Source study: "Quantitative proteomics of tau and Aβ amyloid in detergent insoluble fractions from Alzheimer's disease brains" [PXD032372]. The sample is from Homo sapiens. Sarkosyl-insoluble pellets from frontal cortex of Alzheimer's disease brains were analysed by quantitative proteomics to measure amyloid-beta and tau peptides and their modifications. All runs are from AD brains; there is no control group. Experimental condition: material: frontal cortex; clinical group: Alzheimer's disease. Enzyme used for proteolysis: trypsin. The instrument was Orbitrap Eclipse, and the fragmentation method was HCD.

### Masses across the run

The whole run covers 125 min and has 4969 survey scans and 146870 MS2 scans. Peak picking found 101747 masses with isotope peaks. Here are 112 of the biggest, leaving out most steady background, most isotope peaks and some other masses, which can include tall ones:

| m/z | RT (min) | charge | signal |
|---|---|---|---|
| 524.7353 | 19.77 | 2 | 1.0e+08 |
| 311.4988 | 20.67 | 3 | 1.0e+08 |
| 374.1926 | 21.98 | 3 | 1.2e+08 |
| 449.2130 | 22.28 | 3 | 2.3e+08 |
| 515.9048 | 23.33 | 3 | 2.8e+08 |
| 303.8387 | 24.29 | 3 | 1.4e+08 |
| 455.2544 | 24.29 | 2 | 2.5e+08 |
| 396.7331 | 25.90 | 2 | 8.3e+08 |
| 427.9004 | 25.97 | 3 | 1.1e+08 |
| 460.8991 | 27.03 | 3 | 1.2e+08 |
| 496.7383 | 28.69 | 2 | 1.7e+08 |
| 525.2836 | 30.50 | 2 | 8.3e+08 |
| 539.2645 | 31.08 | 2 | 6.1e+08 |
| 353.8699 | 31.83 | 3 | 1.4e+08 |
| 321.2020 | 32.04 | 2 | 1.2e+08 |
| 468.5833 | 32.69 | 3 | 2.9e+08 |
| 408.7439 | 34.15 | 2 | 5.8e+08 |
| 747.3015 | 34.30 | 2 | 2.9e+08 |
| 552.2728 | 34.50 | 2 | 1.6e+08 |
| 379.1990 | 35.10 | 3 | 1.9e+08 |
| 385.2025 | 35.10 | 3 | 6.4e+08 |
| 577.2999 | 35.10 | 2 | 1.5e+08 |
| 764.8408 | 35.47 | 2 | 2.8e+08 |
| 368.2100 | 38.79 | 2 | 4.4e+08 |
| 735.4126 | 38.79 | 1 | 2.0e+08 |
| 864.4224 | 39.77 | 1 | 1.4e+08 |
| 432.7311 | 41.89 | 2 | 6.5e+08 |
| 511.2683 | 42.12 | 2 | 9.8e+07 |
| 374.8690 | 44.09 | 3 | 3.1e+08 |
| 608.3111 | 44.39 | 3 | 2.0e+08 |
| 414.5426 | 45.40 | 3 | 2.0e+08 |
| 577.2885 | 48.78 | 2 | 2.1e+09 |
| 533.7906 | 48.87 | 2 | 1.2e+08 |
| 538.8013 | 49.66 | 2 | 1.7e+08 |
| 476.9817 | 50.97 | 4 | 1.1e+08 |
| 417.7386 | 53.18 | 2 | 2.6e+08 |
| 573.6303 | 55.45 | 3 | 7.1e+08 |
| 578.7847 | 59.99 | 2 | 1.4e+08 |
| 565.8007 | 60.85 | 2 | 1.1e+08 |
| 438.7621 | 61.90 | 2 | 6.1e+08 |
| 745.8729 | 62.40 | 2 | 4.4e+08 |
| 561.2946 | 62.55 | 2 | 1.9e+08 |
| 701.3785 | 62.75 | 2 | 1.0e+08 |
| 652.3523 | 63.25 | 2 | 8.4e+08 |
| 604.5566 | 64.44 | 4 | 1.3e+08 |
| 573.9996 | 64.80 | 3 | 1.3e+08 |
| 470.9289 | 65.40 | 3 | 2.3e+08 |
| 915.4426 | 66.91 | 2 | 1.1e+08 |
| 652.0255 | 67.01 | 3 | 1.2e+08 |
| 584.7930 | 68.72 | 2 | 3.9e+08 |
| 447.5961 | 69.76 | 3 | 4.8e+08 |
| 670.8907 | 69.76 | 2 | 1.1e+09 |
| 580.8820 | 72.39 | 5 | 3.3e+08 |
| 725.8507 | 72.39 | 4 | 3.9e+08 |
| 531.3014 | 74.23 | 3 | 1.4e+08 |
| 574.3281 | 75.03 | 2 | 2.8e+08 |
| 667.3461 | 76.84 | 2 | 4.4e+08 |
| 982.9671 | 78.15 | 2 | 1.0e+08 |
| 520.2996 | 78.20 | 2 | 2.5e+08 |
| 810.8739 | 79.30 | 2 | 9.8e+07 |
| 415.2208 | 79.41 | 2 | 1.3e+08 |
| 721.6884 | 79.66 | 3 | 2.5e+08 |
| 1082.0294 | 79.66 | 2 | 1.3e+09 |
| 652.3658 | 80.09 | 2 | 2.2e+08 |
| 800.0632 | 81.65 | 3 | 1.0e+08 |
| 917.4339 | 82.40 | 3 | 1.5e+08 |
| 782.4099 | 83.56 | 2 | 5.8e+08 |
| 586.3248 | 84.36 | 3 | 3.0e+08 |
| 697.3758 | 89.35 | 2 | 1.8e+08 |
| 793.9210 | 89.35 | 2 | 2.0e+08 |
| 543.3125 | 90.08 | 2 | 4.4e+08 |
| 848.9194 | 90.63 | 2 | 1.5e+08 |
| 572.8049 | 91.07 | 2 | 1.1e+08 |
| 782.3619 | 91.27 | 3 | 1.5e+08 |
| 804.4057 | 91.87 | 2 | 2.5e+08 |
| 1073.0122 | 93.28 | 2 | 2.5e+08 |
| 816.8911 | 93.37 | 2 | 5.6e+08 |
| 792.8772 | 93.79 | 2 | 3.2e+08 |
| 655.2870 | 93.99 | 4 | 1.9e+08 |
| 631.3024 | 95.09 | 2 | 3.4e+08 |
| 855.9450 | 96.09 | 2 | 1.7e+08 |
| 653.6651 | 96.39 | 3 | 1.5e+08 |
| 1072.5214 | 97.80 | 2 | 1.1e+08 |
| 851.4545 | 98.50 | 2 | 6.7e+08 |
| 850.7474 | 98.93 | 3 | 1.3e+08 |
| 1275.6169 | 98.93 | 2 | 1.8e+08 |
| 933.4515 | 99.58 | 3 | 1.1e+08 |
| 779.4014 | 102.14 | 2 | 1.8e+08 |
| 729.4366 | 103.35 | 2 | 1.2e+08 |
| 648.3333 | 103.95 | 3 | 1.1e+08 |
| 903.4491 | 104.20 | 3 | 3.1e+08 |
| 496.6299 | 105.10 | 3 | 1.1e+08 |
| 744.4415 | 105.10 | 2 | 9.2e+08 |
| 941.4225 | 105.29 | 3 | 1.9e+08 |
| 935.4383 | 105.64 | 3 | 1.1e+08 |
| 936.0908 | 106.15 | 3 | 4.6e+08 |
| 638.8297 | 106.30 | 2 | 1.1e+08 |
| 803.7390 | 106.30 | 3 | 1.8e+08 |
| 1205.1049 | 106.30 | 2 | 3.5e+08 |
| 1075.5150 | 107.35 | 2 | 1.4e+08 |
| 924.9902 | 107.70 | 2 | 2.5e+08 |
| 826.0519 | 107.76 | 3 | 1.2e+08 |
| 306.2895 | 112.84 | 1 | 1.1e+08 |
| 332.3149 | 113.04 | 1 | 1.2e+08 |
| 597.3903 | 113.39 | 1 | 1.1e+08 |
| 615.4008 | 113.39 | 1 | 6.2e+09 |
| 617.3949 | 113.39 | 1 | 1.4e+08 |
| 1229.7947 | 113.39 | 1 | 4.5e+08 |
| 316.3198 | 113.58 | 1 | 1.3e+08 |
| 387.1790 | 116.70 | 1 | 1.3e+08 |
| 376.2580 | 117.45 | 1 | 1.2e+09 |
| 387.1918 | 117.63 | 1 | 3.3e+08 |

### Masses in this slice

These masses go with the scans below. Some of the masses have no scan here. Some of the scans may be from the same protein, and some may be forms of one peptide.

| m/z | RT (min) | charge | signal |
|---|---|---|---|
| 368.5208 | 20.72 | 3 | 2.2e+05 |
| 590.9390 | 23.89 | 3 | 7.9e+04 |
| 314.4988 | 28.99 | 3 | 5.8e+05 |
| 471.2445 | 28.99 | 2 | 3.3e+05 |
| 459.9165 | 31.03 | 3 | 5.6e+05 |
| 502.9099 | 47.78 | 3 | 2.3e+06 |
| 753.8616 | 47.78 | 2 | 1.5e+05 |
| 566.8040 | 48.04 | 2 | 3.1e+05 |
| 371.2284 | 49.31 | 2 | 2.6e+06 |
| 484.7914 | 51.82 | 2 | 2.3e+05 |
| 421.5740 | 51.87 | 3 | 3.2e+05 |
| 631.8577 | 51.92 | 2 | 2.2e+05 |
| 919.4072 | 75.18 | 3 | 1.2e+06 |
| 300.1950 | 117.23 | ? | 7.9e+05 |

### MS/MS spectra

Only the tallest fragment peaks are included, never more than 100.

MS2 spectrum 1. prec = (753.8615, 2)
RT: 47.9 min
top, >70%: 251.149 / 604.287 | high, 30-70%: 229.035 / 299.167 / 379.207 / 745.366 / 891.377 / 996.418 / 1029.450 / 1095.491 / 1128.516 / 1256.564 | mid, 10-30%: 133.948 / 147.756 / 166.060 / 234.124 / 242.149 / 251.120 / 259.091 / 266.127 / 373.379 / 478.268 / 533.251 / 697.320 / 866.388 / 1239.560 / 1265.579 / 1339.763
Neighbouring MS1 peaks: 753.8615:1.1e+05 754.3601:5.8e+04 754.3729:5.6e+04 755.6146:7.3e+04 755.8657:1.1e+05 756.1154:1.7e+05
Candidates:
- LHQVYFDAPTC(+57.02)R: 99%
Source protein: Synaptophysin (SYP, P08247)
Marked peaks: y4 at 533.251, y5 at 604.287, y7 at 866.388, y8 at 1029.450, y9 at 1128.516, y10 at 1256.564, y11^2 at 697.320, b2 at 251.149, b3 at 379.207, b4 at 478.268, y10-NH3 at 1239.560, internal-HQ at 266.127

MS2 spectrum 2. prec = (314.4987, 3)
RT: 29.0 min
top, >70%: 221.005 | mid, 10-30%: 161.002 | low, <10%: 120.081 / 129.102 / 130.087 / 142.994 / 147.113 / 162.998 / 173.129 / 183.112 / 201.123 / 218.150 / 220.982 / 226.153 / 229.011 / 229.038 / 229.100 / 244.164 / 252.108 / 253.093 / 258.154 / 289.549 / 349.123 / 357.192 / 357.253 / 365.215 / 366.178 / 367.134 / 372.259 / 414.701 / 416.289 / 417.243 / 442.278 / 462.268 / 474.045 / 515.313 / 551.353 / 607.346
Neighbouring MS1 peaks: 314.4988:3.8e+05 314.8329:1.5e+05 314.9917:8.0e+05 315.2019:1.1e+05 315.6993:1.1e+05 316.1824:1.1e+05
Candidates:
- IDHNPFAK: 90%
Source protein: T-box brain protein 1 (TBR1, Q16650) (or a close relative)
Marked peaks: y1 at 147.113, y2 at 218.150, y3 at 365.215, y3^2 at 183.112, y4 at 462.268, y6^2 at 357.192, y7^2 at 414.701, b3 at 366.178, y1-H2O at 129.102, y1-NH3 at 130.087, a2 at 201.123, immonium F at 120.081

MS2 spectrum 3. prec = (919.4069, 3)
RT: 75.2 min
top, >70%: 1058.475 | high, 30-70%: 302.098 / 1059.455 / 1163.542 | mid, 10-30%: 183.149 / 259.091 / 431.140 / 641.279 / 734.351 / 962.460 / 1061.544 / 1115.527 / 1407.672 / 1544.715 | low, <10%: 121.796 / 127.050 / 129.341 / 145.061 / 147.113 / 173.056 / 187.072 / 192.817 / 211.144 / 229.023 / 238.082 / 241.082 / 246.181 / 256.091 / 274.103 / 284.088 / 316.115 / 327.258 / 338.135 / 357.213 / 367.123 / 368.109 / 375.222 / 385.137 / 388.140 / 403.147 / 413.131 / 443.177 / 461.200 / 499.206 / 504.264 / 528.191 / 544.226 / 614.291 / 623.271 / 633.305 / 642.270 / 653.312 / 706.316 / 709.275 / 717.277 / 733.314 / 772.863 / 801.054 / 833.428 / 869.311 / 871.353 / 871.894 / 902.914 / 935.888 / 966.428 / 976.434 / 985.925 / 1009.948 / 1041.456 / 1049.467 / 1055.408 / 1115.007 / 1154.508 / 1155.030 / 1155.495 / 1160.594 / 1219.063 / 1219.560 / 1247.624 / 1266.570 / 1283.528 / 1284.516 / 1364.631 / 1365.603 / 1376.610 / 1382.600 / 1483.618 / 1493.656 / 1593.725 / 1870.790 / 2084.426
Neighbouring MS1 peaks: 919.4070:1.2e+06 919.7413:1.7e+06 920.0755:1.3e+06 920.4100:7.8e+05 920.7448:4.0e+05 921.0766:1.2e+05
Candidates:
- N(+0.98)GEEPLPSEEEHC(+57.02)SVVEVTEEEVK: 98%
Source protein: Calcium/calmodulin-dependent protein kinase kinase 1 (CAMKK1, Q8N5S9)
Marked peaks: y1 at 147.113, y2 at 246.181, y3 at 375.222, y4 at 504.264, y5 at 633.305, y6 at 734.351, y7 at 833.428, y8 at 962.460, y9 at 1061.544, y10 at 1160.594, y11 at 1247.624, y12 at 1407.672, y13 at 1544.715, y13^2 at 772.863, y16^2 at 966.428, y17^2 at 1009.948, y18^2 at 1058.475, y19^2 at 1115.007, y20^2 at 1163.542, b2 at 173.056, b3 at 302.098, b4 at 431.140, b5 at 528.191, b6 at 641.279, y3-H2O at 357.213, y18-H2O^2 at 1049.467, y20-NH3^2 at 1155.030, y21-H2O^2 at 1219.063, y21-NH3^2 at 1219.560, b3-H2O at 284.088, b4-H2O at 413.131, b6-H2O at 623.271, a2 at 145.061, a3 at 274.103, a4 at 403.147, internal-PL-CO at 183.149, internal-GE at 187.072, internal-PL at 211.144, internal-EE-H2O at 241.082, internal-EE at 259.091, internal-GEE at 316.115, internal-PSEE at 443.177, internal-PLPSEE at 653.312, internal-PSEEEH at 709.275

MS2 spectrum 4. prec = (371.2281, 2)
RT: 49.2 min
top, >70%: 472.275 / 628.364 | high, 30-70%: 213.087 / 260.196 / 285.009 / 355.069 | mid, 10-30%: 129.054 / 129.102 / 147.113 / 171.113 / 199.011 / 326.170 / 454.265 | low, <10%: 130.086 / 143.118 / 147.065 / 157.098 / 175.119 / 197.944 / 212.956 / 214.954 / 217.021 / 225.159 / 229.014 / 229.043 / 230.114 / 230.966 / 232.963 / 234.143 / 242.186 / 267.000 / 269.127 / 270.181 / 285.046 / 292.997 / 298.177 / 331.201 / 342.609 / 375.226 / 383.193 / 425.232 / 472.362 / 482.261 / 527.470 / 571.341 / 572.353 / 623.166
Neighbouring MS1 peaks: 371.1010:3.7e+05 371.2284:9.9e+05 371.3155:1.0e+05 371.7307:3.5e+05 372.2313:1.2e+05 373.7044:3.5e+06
Candidates:
- IGVPDIK: 99%
Source protein: Calcium/calmodulin-dependent protein kinase kinase 1 (CAMKK1, Q8N5S9)
Marked peaks: y1 at 147.113, y2 at 260.196, y3 at 375.226, y4 at 472.275, y5 at 571.341, y6 at 628.364, b2 at 171.113, b3 at 270.181, b5 at 482.261, y1-H2O at 129.102, y1-NH3 at 130.086, y4-H2O at 454.265, a2 at 143.118, a3 at 242.186, internal-GV at 157.098, internal-PD at 213.087, internal-PDI at 326.170

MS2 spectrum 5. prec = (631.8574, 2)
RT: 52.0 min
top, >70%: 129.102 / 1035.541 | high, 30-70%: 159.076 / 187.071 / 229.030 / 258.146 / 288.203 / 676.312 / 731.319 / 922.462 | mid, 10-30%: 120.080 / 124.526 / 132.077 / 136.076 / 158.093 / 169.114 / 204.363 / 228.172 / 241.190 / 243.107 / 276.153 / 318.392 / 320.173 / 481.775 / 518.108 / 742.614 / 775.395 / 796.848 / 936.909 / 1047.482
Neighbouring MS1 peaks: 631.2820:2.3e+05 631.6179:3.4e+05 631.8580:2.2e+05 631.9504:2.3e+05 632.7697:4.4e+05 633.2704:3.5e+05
Candidates:
- KVLFVGESDIR: 90%
Source protein: HCLS1-binding protein 3 (HS1BP3, Q53T59)
Marked peaks: y2 at 288.203, y7 at 775.395, y8 at 922.462, y9 at 1035.541, b2 at 228.172, y1-NH3 at 158.093, immonium F at 120.080

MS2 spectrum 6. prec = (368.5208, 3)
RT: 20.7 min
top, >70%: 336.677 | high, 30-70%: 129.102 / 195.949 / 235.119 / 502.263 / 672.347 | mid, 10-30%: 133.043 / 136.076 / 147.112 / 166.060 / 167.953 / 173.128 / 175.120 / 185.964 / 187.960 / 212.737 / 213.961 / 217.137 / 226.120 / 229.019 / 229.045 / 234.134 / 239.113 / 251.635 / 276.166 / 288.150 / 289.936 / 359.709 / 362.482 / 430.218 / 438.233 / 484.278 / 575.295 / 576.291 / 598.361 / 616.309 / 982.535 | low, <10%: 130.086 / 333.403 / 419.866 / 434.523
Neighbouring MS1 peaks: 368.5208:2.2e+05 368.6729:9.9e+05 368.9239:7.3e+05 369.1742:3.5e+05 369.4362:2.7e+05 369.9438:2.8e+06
Candidates:
- MLDKNPETR: 98%
Source protein: Calcium/calmodulin-dependent protein kinase kinase 1 (CAMKK1, Q8N5S9)
Marked peaks: y1 at 175.120, y2 at 276.166, y4 at 502.263, y4^2 at 251.635, y5 at 616.309, y7^2 at 430.218, a2 at 217.137

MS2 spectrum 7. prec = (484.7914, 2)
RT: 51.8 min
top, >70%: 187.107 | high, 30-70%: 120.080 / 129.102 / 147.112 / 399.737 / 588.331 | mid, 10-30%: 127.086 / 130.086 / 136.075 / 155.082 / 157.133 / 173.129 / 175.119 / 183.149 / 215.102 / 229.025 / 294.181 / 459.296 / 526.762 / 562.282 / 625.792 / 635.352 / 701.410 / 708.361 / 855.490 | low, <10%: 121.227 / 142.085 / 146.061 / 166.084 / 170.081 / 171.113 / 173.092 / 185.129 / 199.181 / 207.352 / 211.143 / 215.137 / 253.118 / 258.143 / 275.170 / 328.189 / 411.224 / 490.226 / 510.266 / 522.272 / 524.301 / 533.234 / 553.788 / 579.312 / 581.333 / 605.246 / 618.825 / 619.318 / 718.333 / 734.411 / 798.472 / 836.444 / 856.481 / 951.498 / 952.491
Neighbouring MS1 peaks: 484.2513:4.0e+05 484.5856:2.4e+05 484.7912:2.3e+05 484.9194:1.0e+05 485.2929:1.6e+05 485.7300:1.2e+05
Candidates:
- LGPIEAIQK: 99%
Source protein: Mitogen-activated protein kinase kinase kinase 4 (MAP3K4, Q9Y6R4)
Marked peaks: y1 at 147.112, y2 at 275.170, y4 at 459.296, y5 at 588.331, y6 at 701.410, y7 at 798.472, y7^2 at 399.737, y8 at 855.490, b2 at 171.113, b6 at 581.333, y1-H2O at 129.102, y1-NH3 at 130.086, y2-NH3 at 258.143, internal-PIEA at 411.224

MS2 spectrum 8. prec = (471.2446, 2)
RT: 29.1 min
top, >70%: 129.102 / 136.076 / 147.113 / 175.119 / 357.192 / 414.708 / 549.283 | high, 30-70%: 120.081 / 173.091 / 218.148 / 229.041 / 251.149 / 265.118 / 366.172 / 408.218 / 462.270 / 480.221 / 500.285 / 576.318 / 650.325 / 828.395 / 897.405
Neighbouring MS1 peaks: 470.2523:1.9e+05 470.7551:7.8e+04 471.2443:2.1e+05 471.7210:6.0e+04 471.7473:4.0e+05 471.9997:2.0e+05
Same neutral mass as scan 2, at another charge and at about the same time. Shared peaks include that scan's b3, y1, y2, y4, y6^2 and y7^2.
Candidates:
- IDHNPFAK: 99%
Source protein: T-box brain protein 1 (TBR1, Q16650) (or a close relative)
Marked peaks: y1 at 147.113, y2 at 218.148, y4 at 462.270, y5 at 576.318, y6^2 at 357.192, y7 at 828.395, y7^2 at 414.708, b3 at 366.172, b4 at 480.221, y1-H2O at 129.102, immonium F at 120.081

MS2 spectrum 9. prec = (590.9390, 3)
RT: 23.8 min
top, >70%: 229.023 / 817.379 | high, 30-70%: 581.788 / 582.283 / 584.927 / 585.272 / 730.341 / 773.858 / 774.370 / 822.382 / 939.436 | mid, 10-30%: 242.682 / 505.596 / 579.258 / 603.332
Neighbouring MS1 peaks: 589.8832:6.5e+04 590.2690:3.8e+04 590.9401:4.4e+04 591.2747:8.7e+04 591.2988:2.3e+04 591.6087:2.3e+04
Candidates:
- HSSPTEERDEPAYPR: 90%
Source protein: Mitogen-activated protein kinase kinase kinase 4 (MAP3K4, Q9Y6R4)
Marked peaks: y5 at 603.332, y12^2 at 730.341, y13^2 at 773.858, y14^2 at 817.379, p-H2O^3 at 584.927, p-NH3^3 at 585.272

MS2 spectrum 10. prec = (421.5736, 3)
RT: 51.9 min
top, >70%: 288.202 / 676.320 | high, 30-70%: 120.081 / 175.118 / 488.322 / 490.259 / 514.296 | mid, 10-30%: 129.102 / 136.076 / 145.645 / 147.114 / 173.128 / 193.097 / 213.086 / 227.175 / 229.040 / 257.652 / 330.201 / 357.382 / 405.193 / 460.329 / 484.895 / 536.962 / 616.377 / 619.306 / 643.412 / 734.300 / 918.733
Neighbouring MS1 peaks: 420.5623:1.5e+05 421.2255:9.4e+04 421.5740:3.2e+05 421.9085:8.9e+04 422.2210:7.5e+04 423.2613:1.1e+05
Candidates:
- KVLFVGESDIR: 99%
Source protein: HCLS1-binding protein 3 (HS1BP3, Q53T59)
Marked peaks: y1 at 175.118, y2 at 288.202, y4 at 490.259, y5 at 619.306, y6 at 676.320, b4 at 488.322, a4 at 460.329, immonium F at 120.081

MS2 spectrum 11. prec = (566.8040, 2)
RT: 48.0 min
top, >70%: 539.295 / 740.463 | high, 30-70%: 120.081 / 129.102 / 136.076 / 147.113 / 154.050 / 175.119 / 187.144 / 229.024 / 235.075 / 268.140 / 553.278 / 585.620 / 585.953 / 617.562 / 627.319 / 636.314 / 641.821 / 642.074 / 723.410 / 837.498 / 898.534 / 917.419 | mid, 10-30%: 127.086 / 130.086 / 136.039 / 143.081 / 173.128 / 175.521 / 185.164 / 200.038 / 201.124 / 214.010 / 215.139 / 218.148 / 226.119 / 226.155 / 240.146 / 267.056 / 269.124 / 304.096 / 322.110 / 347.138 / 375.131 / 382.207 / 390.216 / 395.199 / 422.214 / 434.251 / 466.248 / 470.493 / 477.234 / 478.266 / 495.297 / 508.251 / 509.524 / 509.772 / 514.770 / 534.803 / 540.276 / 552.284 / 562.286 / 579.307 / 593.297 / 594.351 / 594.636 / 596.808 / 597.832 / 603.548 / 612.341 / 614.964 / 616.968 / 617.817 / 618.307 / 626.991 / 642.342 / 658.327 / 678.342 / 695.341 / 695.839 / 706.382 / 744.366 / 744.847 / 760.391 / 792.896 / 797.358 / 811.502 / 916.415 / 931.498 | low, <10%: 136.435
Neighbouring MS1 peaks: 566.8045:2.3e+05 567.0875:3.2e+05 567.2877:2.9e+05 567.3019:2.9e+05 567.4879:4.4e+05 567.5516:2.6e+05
Candidates:
- SM(+15.99)SAPGNLLVK: 90%
Source protein: Calcium/calmodulin-dependent protein kinase kinase 1 (CAMKK1, Q8N5S9)
Marked peaks: y1 at 147.113, y7 at 740.463, y8 at 811.502, y9 at 898.534, b2 at 235.075, b3 at 322.110, y1-H2O at 129.102, y1-NH3 at 130.086, y10-NH3^2 at 514.770, b3-H2O at 304.096, b4-H2O at 375.131, p-CH4SO^2 at 534.803

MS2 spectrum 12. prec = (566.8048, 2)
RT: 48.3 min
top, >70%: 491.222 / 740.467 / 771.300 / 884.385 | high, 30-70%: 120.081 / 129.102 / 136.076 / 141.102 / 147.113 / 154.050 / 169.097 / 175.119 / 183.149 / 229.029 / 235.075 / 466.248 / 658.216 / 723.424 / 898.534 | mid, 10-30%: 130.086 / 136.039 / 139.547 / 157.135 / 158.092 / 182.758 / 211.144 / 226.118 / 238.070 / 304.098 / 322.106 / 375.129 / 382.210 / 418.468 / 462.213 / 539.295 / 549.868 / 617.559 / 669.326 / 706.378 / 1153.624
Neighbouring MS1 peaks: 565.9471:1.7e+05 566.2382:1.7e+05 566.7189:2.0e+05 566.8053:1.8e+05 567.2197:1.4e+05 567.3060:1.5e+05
Same precursor as scan 11 and at about the same time. The peaks in common include that scan's b2, b3, y1, y7 and y9.
Candidates:
- SM(+15.99)SAPGNLLVK: 90%
Source protein: Calcium/calmodulin-dependent protein kinase kinase 1 (CAMKK1, Q8N5S9)
Marked peaks: y1 at 147.113, y7 at 740.467, y9 at 898.534, b2 at 235.075, b3 at 322.106, y1-H2O at 129.102, y1-NH3 at 130.086, b3-H2O at 304.098, b4-H2O at 375.129, internal-APG at 226.118, internal-PGNL at 382.210

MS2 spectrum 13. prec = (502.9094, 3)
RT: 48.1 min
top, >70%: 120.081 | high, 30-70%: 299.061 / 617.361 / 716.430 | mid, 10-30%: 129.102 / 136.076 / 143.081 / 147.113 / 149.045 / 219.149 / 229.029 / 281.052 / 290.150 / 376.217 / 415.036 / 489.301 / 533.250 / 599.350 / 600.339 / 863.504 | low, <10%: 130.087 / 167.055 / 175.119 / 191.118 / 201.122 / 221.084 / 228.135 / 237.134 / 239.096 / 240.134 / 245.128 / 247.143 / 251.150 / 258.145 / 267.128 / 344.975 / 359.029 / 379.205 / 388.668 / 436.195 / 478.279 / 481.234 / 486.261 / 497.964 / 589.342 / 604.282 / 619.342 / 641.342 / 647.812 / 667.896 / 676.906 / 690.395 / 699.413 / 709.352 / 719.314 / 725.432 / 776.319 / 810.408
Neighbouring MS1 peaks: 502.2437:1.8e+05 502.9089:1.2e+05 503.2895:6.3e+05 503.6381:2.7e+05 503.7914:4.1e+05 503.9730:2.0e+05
Same neutral mass as scan 1, at another charge and at about the same time. The peaks in common include scan 1's b2, b3, b4, y4 and y5.
Candidates:
- LHQVYFDAPTC(+57.02)R: 99%
Source protein: Synaptophysin (SYP, P08247)
Marked peaks: y1 at 175.119, y3 at 436.195, y4 at 533.250, y4^2 at 267.128, y5 at 604.282, y6 at 719.314, b2 at 251.150, b3 at 379.205, b4 at 478.279, b5 at 641.342, immonium F at 120.081, immonium Y at 136.076
Looks chimeric with: AAFVQLTQK, charge 2, m/z 503.29; its peaks: b2 at 143.081, y1 at 147.113, b3 at 290.150, y3 at 376.217, y4 at 489.301, y5 at 617.361, y6 at 716.430

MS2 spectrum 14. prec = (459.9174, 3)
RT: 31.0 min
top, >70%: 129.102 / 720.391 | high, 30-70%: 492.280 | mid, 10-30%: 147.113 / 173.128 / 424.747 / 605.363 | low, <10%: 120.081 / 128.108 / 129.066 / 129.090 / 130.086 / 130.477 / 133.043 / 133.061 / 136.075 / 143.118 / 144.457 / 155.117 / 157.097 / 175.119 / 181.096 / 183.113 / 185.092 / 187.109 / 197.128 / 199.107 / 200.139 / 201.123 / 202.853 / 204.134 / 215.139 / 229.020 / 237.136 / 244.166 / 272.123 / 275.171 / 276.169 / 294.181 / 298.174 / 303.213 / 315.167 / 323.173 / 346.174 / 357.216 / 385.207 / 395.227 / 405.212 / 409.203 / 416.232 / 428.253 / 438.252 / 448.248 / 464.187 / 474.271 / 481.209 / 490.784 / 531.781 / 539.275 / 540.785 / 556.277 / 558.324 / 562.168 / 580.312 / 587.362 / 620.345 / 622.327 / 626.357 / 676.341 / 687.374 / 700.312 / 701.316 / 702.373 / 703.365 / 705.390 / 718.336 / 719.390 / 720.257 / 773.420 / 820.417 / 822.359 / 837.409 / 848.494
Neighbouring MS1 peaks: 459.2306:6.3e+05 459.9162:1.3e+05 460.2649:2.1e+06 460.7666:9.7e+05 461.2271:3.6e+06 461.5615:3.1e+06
Candidates:
- SPLPPGAAEDAKPK: 99%
Source protein: T-box brain protein 1 (TBR1, Q16650)
Marked peaks: y1 at 147.113, y2 at 244.166, y5 at 558.324, y6 at 687.374, y11^2 at 540.785, b2 at 185.092, b3 at 298.174, b4 at 395.227, b5 at 492.280, b7 at 620.345, b9 at 820.417, y1-H2O at 129.102, y1-NH3 at 130.086, y11-H2O^2 at 531.781, b5-H2O at 474.271, a2 at 157.097, internal-AAE at 272.123, internal-PPGA at 323.173
Looks chimeric with: AKDLPTFK, charge 2, m/z 460.27; its peaks: b2 at 200.139, y2 at 294.181, b3 at 315.167, b4 at 428.253, y5 at 605.363, y6 at 720.391, b7 at 773.420

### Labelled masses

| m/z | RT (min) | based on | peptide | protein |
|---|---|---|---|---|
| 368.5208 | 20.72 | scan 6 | MLDKNPETR | CAMKK1 |
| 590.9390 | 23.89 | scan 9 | HSSPTEERDEPAYPR | MAP3K4 |
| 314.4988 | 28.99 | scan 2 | IDHNPFAK | TBR1 (or a close relative) |
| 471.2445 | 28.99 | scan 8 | IDHNPFAK | TBR1 (or a close relative) |
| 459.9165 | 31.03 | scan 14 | SPLPPGAAEDAKPK | TBR1 |
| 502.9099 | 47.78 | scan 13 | LHQVYFDAPTC(+57.02)R | SYP |
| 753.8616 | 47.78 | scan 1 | LHQVYFDAPTC(+57.02)R | SYP |
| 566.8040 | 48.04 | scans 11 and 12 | SM(+15.99)SAPGNLLVK | CAMKK1 |
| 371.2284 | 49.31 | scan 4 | IGVPDIK | CAMKK1 |
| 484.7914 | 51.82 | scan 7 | LGPIEAIQK | MAP3K4 |
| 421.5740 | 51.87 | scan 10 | KVLFVGESDIR | HS1BP3 |
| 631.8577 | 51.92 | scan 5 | KVLFVGESDIR | HS1BP3 |
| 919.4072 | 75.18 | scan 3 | N(+0.98)GEEPLPSEEEHC(+57.02)SVVEVTEEEVK | CAMKK1 |
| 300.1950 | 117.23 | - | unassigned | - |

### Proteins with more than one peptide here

- Scans 2, 8 and 14: 2 peptides of T-box brain protein 1 (TBR1, Q16650). These scans cover residues 382-389 and 594-607 of its 682 residues. 1 of the peptides could also come from a close relative.
- Scans 3, 4, 6, 11 and 12: 4 peptides of Calcium/calmodulin-dependent protein kinase kinase 1 (CAMKK1, Q8N5S9). These scans cover residues 389-404, 412-435 and 473-483 of its 505 residues.
- Scans 7 and 9: 2 peptides of Mitogen-activated protein kinase kinase kinase 4 (MAP3K4, Q9Y6R4). These scans cover residues 1250-1264 and 1291-1299 of its 1608 residues.